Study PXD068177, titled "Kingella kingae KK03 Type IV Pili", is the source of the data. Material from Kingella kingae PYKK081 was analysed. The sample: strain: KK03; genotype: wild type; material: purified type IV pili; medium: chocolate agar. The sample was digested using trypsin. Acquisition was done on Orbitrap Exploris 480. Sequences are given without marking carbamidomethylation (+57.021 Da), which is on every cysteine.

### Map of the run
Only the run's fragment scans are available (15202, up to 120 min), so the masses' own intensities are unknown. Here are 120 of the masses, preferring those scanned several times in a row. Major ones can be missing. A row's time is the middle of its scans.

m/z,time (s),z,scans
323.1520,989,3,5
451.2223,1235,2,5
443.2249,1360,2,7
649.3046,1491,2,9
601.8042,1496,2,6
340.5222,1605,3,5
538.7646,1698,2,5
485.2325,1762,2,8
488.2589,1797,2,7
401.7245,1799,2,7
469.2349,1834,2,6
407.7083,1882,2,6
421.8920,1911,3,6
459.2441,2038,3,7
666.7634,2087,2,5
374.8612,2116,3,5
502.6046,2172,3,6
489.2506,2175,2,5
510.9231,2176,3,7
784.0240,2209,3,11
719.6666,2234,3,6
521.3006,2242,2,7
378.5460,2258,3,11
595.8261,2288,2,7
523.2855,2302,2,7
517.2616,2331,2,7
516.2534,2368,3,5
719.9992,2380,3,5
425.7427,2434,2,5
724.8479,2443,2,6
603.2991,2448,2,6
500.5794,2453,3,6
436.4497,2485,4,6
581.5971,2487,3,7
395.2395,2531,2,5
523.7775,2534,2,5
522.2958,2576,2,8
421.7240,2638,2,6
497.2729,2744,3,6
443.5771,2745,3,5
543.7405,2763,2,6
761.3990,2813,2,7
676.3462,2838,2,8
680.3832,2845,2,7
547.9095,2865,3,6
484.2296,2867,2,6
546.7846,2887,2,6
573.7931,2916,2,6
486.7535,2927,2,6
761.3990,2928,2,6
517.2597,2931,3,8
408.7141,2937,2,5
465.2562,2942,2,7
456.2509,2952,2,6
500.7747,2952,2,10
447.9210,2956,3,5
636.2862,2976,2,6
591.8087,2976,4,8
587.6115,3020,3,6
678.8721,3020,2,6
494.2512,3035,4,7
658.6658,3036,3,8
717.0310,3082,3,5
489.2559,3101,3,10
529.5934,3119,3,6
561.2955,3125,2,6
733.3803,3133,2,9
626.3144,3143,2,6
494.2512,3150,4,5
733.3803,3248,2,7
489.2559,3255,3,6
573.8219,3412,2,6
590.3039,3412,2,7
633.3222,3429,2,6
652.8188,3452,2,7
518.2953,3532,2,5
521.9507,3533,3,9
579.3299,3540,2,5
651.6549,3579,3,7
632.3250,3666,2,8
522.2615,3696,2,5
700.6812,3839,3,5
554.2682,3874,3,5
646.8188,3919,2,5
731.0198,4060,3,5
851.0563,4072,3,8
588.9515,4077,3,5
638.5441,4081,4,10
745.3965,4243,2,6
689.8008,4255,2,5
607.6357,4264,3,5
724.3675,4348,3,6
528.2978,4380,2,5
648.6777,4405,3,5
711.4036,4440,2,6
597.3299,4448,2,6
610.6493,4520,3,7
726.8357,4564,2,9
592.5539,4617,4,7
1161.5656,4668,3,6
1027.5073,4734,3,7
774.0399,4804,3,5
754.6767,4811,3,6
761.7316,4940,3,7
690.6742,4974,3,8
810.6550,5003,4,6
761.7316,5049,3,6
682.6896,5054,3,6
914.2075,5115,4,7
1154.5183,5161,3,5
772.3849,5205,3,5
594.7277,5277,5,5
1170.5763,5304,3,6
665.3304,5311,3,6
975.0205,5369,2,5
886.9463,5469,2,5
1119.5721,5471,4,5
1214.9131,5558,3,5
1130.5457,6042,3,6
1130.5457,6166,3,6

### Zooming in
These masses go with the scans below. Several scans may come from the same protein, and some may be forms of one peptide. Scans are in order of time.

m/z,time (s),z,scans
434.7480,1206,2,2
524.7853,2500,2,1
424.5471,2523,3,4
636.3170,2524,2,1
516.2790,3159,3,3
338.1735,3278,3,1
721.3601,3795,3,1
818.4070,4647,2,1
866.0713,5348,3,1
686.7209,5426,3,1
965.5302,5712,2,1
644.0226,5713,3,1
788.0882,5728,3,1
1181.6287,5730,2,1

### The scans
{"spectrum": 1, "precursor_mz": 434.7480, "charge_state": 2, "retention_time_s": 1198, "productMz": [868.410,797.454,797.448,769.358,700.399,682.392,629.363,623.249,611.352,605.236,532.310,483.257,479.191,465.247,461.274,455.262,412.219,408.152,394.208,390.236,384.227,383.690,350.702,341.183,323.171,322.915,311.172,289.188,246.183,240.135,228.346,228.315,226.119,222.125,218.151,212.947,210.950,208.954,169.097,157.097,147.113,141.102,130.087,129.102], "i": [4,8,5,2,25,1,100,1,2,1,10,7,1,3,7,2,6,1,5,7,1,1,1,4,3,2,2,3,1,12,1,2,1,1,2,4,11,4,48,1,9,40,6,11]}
Assigned peaks: y1+ +K at 147.113, y2+ +A at 218.151, y3+ +A at 289.188, y4+ +T at 390.236, y5+ +A at 461.274, y6+ +A at 532.310, y7+ +P at 629.363, y8+ +A at 700.399, y8++ at 350.702, y9+ +P at 797.454, b2+ +AP at 169.097, b3+ +A at 240.135, y1-H2O+ at 129.102, y1-NH3+ at 130.087, y7-H2O+ at 611.352, y8-H2O+ at 682.392, b3-H2O+ at 222.125, a2+ at 141.102, internal-APAA at 311.172, internal-PAAT at 341.183, internal-PAATA at 412.219, internal-PAATAA at 483.257
Match: APAPAATAAK (prob. 0.99)
From: Thiol:disulfide interchange protein (dsbC, A0AAX2J347)

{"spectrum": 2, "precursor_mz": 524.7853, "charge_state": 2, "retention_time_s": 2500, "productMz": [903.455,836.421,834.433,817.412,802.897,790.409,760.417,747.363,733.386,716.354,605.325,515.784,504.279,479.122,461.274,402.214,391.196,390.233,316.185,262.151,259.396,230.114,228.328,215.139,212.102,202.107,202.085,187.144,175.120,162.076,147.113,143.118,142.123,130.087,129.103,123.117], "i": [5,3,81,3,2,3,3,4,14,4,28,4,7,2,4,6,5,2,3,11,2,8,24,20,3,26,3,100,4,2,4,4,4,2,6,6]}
Assigned peaks: y1+ +R at 175.120, y2+ +S at 262.151, y3+ +E at 391.196, y4+ +L at 504.279, y5+ +T at 605.325, y6+ +Q at 733.386, y7+ +T at 834.433, b2+ +TI at 215.139, b3+ +T at 316.185, y6-NH3+ at 716.354, y7-NH3+ at 817.412, a2+ at 187.144, precursor-H2O++ at 515.784, internal-TQ-H2O at 212.102, internal-TQ at 230.114
Match: TITQTLESR (prob. 0.99)
From: Thiol:disulfide interchange protein (dsbC, A0AAX2J347)

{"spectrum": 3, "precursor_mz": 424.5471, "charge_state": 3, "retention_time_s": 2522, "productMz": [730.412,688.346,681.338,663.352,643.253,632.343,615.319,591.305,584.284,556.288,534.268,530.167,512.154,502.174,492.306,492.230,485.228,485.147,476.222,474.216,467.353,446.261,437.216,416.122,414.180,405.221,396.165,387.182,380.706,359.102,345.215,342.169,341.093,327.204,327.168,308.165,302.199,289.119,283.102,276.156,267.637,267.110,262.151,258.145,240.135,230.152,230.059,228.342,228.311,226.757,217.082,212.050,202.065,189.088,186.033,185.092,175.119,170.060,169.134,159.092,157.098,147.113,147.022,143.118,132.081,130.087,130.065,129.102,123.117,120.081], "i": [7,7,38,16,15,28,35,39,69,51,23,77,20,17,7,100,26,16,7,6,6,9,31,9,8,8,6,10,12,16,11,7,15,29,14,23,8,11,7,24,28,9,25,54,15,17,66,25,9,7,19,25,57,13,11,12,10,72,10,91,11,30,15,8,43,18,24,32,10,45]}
Assigned peaks: y1+ +K at 147.113, y2+ +E at 276.156, y4+ +SE at 492.230, y5+ +V at 591.305, y6+ +P at 688.346, b4+ at 437.216, b5+ +F at 584.284, b6+ +P at 681.338, y1-H2O+ at 129.102, y1-NH3+ at 130.087, y2-H2O+ at 258.145, y4-H2O+ at 474.216, a2+ at 143.118, a5+ at 556.288, internal-HEF-H2O at 396.165, internal-HEF at 414.180, Imm-F at 120.081
Match: GLHEFPVSEEK (prob. 0.99)
From: Large ribosomal subunit protein uL3 (rplC, A0AAX2J2I2)

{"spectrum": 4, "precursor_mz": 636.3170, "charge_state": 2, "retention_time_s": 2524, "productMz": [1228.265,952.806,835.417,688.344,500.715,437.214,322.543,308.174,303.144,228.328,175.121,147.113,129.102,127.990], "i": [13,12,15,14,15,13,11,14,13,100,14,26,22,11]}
The same neutral mass as scan 3, in a different charge state and at about the same time. Recurring here: that scan's b4+, y1+ and y6+.
Assigned peaks: y1+ +K at 147.113, y6+ at 688.344, y7+ +F at 835.417, b3+ +GLH at 308.174, b4+ +E at 437.214, y1-H2O+ at 129.102
Match: GLHEFPVSEEK (prob. 0.90)
From: Large ribosomal subunit protein uL3 (rplC, A0AAX2J2I2)

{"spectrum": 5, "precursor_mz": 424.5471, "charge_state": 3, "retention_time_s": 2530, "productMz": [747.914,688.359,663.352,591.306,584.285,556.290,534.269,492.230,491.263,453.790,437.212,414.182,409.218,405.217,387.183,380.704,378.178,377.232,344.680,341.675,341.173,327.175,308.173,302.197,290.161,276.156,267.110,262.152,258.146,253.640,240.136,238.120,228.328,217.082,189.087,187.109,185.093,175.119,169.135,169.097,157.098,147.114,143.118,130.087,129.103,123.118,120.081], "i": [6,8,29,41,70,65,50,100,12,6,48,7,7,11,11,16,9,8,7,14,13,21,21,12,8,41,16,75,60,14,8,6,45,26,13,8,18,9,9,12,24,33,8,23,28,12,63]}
The same precursor as scan 3 and at about the same time. Shared peaks include that scan's b4+, b5+, y1+, y2+, y4+, y5+ and y6+.
Assigned peaks: y1+ +K at 147.114, y2+ +E at 276.156, y4+ +SE at 492.230, y5+ +V at 591.306, y6+ +P at 688.359, y6++ at 344.680, b3+ +GLH at 308.173, b4+ +E at 437.212, b5+ +F at 584.285, b6++ +P at 341.173, y1-H2O+ at 129.103, y1-NH3+ at 130.087, y2-H2O+ at 258.146, y3-H2O+ at 387.183, b3-H2O+ at 290.161, a2+ at 143.118, a4+ at 409.218, a5+ at 556.290, internal-VS-H2O at 169.097, internal-VS at 187.109, internal-SE-CO at 189.087, internal-SE at 217.082, internal-HE at 267.110, internal-HEF at 414.182, Imm-F at 120.081
Match: GLHEFPVSEEK (prob. 0.99)
From: Large ribosomal subunit protein uL3 (rplC, A0AAX2J2I2)

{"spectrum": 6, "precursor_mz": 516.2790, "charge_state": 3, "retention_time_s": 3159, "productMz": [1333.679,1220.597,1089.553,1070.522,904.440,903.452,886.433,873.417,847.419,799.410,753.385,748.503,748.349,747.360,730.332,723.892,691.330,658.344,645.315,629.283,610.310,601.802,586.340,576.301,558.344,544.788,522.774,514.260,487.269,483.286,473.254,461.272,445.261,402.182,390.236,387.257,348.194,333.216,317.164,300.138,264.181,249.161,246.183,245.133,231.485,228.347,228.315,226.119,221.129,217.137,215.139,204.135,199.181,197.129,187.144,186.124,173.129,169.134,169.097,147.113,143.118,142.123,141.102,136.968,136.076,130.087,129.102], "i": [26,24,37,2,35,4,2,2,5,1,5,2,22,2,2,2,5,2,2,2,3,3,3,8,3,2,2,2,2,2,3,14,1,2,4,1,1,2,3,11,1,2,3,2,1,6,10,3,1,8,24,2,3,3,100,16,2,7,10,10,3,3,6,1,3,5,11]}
Assigned peaks: y1+ +K at 147.113, y3+ +DK at 390.236, y4+ +A at 461.272, y10++ at 487.269, b2+ +IT at 215.139, y1-H2O+ at 129.102, y1-NH3+ at 130.087, b2-H2O+ at 197.129, a2+ at 187.144, internal-NMGV at 402.182
Match: ITLNMGVGEAVADKK at M+1 (prob. 0.15); KGQGYKLAENDPVK (prob. 0.15)
Another sequence also explains some of the peaks.

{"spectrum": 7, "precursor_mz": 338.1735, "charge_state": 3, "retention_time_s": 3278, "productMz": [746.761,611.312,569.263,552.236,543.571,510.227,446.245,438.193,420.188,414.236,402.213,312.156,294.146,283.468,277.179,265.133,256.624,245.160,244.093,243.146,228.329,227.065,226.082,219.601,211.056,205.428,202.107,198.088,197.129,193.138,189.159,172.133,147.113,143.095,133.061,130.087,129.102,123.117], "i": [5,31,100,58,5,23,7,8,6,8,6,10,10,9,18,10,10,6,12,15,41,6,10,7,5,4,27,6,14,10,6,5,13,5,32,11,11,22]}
Assigned peaks: -
Match: unidentified

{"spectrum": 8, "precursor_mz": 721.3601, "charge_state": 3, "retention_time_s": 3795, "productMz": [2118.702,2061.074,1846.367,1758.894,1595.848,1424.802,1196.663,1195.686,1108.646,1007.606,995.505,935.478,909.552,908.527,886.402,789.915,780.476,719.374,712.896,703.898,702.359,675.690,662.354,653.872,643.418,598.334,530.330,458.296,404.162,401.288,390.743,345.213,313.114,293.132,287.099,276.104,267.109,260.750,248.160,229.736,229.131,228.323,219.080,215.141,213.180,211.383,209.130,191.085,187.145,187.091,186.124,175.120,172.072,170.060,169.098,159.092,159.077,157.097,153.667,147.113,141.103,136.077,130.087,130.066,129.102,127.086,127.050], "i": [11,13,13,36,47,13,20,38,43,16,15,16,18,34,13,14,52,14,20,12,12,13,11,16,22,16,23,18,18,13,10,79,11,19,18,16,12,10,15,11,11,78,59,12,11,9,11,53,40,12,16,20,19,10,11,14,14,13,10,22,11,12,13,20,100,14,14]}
Assigned peaks: y1+ +R at 175.120, y3+ +II at 401.288, y4+ +E at 530.330, y5+ +L at 643.418, y6+ +H at 780.476, y6++ at 390.743, y7+ +Q at 908.527, y8+ +V at 1007.606, y9+ +T at 1108.646, y10+ +S at 1195.686, y10++ at 598.334, y12+ +TQ at 1424.802, y12++ at 712.896, y14+ +GN at 1595.848, y15+ +Y at 1758.894, b2+ +M[Oxidation]A at 219.080, b3+ +G at 276.104, b4+ +Q at 404.162, y12-H2O++ at 703.898, y14-NH3++ at 789.915, y16-NH3++ at 935.478, a2+ at 191.085, internal-GN at 172.072, Imm-Y at 136.077
Match: M[Oxidation]AGQYGNTQSTVQHLEIIR (prob. 0.99)
From: Large ribosomal subunit protein uL3 (rplC, A0AAX2J2I2)

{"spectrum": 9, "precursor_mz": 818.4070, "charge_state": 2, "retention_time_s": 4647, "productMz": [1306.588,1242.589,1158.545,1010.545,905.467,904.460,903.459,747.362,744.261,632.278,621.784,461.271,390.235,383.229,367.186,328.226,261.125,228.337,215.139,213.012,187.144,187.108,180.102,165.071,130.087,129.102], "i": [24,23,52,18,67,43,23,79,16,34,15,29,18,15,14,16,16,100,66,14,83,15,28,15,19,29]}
Assigned peaks: -
Match: no confident match

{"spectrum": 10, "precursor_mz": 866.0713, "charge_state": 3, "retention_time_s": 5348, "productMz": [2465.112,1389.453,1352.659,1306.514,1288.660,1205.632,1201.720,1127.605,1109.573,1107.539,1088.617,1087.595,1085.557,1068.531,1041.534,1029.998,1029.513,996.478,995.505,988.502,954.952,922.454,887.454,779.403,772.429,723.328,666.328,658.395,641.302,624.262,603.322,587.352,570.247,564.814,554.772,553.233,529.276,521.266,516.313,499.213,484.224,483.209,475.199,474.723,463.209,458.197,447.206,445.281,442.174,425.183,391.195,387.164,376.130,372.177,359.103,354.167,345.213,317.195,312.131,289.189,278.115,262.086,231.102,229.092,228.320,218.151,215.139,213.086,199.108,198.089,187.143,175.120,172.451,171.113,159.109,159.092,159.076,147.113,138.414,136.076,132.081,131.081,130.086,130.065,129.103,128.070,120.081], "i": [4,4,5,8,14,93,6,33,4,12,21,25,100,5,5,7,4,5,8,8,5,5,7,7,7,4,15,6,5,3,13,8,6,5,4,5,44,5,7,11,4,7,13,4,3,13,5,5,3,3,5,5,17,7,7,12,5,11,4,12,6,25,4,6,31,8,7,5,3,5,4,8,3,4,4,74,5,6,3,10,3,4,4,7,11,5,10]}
Assigned peaks: y1+ +R at 175.120, y3+ +AA at 317.195, y5+ +PD at 529.276, y6+ +H at 666.328, y9+ +ESL at 995.505, y11+ +PL at 1205.632, y11++ at 603.322, y12+ +M[Oxidation] at 1352.659, b2+ +M[Oxidation]N at 262.086, b3+ +N at 376.130, b4+ +V at 475.199, b2-CH4SO+ at 198.089, b3-CH4SO+ at 312.131, b3-NH3+ at 359.103, a4+ at 447.206, internal-YNF at 425.183, Imm-F at 120.081, Imm-Y at 136.076
Match: M[Oxidation]NNVTIYNFMM[Oxidation]PLESLHPDAAR (prob. 0.90); M[Oxidation]NNVTIYNFM[Oxidation]MPLESLHPDAAR (prob. 0.10)
The fragments leave the site open.
From: Thiol:disulfide interchange protein (dsbC, A0AAX2J347)

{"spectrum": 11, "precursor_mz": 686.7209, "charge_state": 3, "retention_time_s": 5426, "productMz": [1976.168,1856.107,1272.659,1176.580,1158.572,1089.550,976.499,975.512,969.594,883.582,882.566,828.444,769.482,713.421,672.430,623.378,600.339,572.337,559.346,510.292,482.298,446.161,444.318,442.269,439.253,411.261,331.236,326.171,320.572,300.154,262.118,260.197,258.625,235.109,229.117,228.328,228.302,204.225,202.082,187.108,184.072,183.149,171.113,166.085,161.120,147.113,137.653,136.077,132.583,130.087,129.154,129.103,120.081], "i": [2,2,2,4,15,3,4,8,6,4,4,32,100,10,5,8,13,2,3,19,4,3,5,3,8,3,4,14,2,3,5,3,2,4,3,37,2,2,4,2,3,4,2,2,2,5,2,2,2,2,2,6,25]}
Assigned peaks: y1+ +K at 147.113, y2+ +I at 260.197, y3+ +A at 331.236, y4+ +L at 444.318, y5+ +D at 559.346, y6+ +L at 672.430, y7+ +P at 769.482, y8+ +L at 882.566, y9+ +S at 969.594, b4+ at 442.269, b6+ +SA at 600.339, b7+ +I at 713.421, b8+ +D at 828.444, b9+ +F at 975.512, b10+ +N at 1089.550, b11+ +S at 1176.580, y1-H2O+ at 129.103, y1-NH3+ at 130.087, b11-H2O+ at 1158.572, b12-NH3+ at 1272.659, a6+ at 572.337, internal-NS-H2O at 184.072, internal-NS at 202.082, internal-ID at 229.117, internal-FN at 262.118, internal-AID at 300.154, internal-PLD at 326.171, internal-SLPL at 411.261, internal-LPLD at 439.253, internal-PLDLA at 510.292, internal-PLDLAI at 623.378, Imm-F at 120.081
Match: KAELSAIDFNSLPLDLAIK (prob. 0.99)
From: Thiol:disulfide interchange protein (dsbC, A0AAX2J347)

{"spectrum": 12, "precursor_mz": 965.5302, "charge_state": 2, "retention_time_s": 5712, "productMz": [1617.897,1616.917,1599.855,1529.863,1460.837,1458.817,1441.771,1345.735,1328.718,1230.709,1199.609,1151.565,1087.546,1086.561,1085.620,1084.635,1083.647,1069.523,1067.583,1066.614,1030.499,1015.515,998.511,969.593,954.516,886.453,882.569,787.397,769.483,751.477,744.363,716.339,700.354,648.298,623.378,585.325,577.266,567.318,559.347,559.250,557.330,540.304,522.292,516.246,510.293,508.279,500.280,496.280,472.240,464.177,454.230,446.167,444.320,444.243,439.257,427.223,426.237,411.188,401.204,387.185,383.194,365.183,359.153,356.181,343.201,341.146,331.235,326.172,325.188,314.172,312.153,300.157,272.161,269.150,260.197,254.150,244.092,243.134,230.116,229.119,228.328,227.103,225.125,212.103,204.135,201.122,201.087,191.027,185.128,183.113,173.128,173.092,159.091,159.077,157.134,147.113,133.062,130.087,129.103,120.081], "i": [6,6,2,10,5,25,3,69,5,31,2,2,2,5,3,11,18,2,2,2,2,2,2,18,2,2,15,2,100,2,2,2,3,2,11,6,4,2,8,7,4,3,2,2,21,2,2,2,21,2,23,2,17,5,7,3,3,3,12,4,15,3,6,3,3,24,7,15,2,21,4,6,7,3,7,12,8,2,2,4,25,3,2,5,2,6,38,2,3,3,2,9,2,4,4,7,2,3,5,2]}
Relative to scan 11, the neutral mass is about 128.10 Da lighter. Shared peaks include scan 11's y1+, y2+, y3+, y4+, y5+, y7+, y8+ and y9+. Shifted by that mass: scan 11's b4+ to 314.172 (b3+ here), b6+ to 472.240 (b5+ here), b7+ to 585.325 (b6+ here), b8+ to 700.354 (b7+ here).
Assigned peaks: y1+ +K at 147.113, y2+ +I at 260.197, y3+ +A at 331.235, y4+ +L at 444.320, y5+ +D at 559.347, y7+ +PL at 769.483, y8+ +L at 882.569, y9+ +S at 969.593, y10+ +N at 1083.647, y11+ +F at 1230.709, y12+ +D at 1345.735, y13+ +I at 1458.817, y14+ +A at 1529.863, b2+ +AE at 201.087, b3+ +L at 314.172, b4+ +S at 401.204, b5+ +A at 472.240, b6+ +I at 585.325, b7+ +D at 700.354, y1-H2O+ at 129.103, y1-NH3+ at 130.087, y7-H2O+ at 751.477, y10-NH3+ at 1066.614, y12-NH3+ at 1328.718, b4-H2O+ at 383.194, b5-H2O+ at 454.230, b6-H2O+ at 567.318, b10-H2O+ at 1030.499, a2+ at 173.092, a5+ at 444.243, a6+ at 557.330, internal-AI-CO at 157.134, internal-SA at 159.077, internal-LS-CO at 173.128, internal-LS-H2O at 183.113, internal-AI at 185.128, internal-LS at 201.122, internal-EL-H2O at 225.125, internal-ID at 229.119, internal-EL at 243.134, internal-LSA-H2O at 254.150, internal-LSA at 272.161, internal-AID at 300.157, internal-PLD at 326.172, internal-SAID at 387.185, internal-LPLD at 439.257, internal-DFNS at 464.177, internal-PLDLA at 510.293, internal-PLDLAI at 623.378, Imm-F at 120.081
Match: AELSAIDFNSLPLDLAIK (prob. 0.99)
From: Thiol:disulfide interchange protein (dsbC, A0AAX2J347)

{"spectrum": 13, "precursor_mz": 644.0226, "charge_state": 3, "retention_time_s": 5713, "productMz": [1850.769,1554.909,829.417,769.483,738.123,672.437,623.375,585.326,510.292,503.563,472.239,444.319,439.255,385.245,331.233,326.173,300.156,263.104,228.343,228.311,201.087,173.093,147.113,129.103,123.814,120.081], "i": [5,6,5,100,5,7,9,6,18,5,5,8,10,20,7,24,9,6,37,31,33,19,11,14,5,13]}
The same neutral mass as scan 12, at another charge and at about the same time. Recurring here: that scan's b2+, b5+, b6+, y1+, y3+, y4+ and y7+.
Assigned peaks: y1+ +K at 147.113, y3+ +AI at 331.233, y4+ +L at 444.319, y6+ +LD at 672.437, y7+ +P at 769.483, y7++ at 385.245, b2+ +AE at 201.087, b5+ +LSA at 472.239, b6+ +I at 585.326, y1-H2O+ at 129.103, b8-H2O+ at 829.417, a2+ at 173.093, internal-DF at 263.104, internal-AID at 300.156, internal-PLD at 326.173, internal-LPLD at 439.255, internal-PLDLA at 510.292, internal-PLDLAI at 623.375, Imm-F at 120.081
Match: AELSAIDFNSLPLDLAIK (prob. 0.90)
From: Thiol:disulfide interchange protein (dsbC, A0AAX2J347)

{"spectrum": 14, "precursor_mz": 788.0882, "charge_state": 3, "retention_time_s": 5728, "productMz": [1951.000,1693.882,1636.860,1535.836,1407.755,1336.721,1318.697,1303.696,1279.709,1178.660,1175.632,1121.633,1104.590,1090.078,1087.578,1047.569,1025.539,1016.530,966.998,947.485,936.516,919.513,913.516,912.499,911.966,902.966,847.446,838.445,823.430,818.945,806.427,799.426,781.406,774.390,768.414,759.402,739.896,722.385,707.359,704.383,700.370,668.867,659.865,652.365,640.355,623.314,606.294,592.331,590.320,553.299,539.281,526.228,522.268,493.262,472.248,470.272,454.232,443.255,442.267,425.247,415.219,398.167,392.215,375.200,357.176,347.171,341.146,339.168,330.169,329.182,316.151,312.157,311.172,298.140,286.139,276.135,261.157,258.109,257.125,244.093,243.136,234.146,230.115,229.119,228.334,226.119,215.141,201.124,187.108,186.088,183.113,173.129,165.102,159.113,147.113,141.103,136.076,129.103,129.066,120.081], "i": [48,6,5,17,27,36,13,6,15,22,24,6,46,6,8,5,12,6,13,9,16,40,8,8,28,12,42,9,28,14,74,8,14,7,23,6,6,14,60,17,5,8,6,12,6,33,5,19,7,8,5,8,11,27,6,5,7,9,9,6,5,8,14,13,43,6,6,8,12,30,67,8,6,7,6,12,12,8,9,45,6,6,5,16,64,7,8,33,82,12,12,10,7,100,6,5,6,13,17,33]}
Assigned peaks: y1+ +K at 147.113, y2+ +S at 234.146, y4+ +GT at 392.215, y5+ +T at 493.262, y6+ +V at 592.331, y7+ +D at 707.359, y8+ +V at 806.427, y9+ +L at 919.513, y10+ +Q at 1047.569, y11+ +G at 1104.590, y12+ +A at 1175.632, y13+ +Q at 1303.696, b2+ +AG at 129.066, b3+ +D at 244.093, b4+ +I at 357.176, b8+ at 799.426, b9+ +L at 912.499, y1-H2O+ at 129.103, b4-H2O+ at 339.168, b6-H2O+ at 553.299, b7-H2O+ at 652.365, b8-H2O+ at 781.406, a4+ at 329.182, internal-QAG at 257.125, internal-GDI at 286.139, internal-DVT-H2O at 298.140, internal-TVE-H2O at 312.157, internal-DVT at 316.151, internal-TVE at 330.169, internal-FQA at 347.171, internal-VDVT at 415.219, Imm-F at 120.081
Match: AGDIITVELFQAGQLVDVTGTSK (prob. 0.99)
From: Large ribosomal subunit protein uL3 (rplC, A0AAX2J2I2)

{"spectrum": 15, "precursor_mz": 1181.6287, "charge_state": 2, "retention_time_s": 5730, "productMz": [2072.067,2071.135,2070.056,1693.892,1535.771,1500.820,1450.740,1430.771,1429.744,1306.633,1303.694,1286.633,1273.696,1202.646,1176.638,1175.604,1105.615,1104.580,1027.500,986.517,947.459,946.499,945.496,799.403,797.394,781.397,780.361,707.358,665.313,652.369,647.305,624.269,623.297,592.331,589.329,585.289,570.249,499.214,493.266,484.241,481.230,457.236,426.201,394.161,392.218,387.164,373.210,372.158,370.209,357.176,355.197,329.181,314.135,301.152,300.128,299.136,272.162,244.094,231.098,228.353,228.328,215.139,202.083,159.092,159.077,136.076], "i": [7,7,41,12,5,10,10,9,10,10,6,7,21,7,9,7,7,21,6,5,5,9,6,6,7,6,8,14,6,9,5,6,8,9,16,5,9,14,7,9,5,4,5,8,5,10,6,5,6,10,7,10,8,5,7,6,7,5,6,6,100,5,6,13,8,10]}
Same neutral mass as scan 14, at another charge and at about the same time. Recurring here: that scan's b3+, b4+, y4+, y5+, y6+, y7+, y11+ and y13+.
Assigned peaks: y4+ at 392.218, y5+ +T at 493.266, y6+ +V at 592.331, y7+ +D at 707.358, y11+ at 1104.580, y12+ +A at 1175.604, y13+ +Q at 1303.694, y14+ +F at 1450.740, b3+ +AGD at 244.094, b4+ +I at 357.176, y13-NH3+ at 1286.633, b7-H2O+ at 652.369, b8-H2O+ at 781.397, a4+ at 329.181
Match: AGDIITVELFQAGQLVDVTGTSK (prob. 0.90)
From: Large ribosomal subunit protein uL3 (rplC, A0AAX2J2I2)

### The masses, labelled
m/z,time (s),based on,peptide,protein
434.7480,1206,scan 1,APAPAATAAK,dsbC
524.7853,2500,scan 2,TITQTLESR,dsbC
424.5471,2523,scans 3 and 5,GLHEFPVSEEK,rplC
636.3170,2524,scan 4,GLHEFPVSEEK,rplC
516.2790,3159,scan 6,ITLNMGVGEAVADKK at M+1 (only a guess),-
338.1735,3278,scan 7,unknown,-
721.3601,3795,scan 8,M[Oxidation]AGQYGNTQSTVQHLEIIR,rplC
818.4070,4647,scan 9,unknown,-
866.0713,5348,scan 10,M[Oxidation]NNVTIYNFMM[Oxidation]PLESLHPDAAR (site uncertain),dsbC
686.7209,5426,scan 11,KAELSAIDFNSLPLDLAIK,dsbC
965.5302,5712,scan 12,AELSAIDFNSLPLDLAIK,dsbC
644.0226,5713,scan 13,AELSAIDFNSLPLDLAIK,dsbC
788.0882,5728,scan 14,AGDIITVELFQAGQLVDVTGTSK,rplC
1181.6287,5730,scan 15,AGDIITVELFQAGQLVDVTGTSK,rplC

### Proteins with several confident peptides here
- Scans 1, 2, 10, 11, 12 and 13: 5 peptides of Thiol:disulfide interchange protein (dsbC, A0AAX2J347). These scans cover residues 31-40, 56-64, 122-140 and 171-192 of its 271 residues.
- Scans 3, 4, 5, 8, 14 and 15: 3 peptides of Large ribosomal subunit protein uL3 (rplC, A0AAX2J2I2). These scans cover residues 79-89, 95-117 and 164-182 of its 215 residues.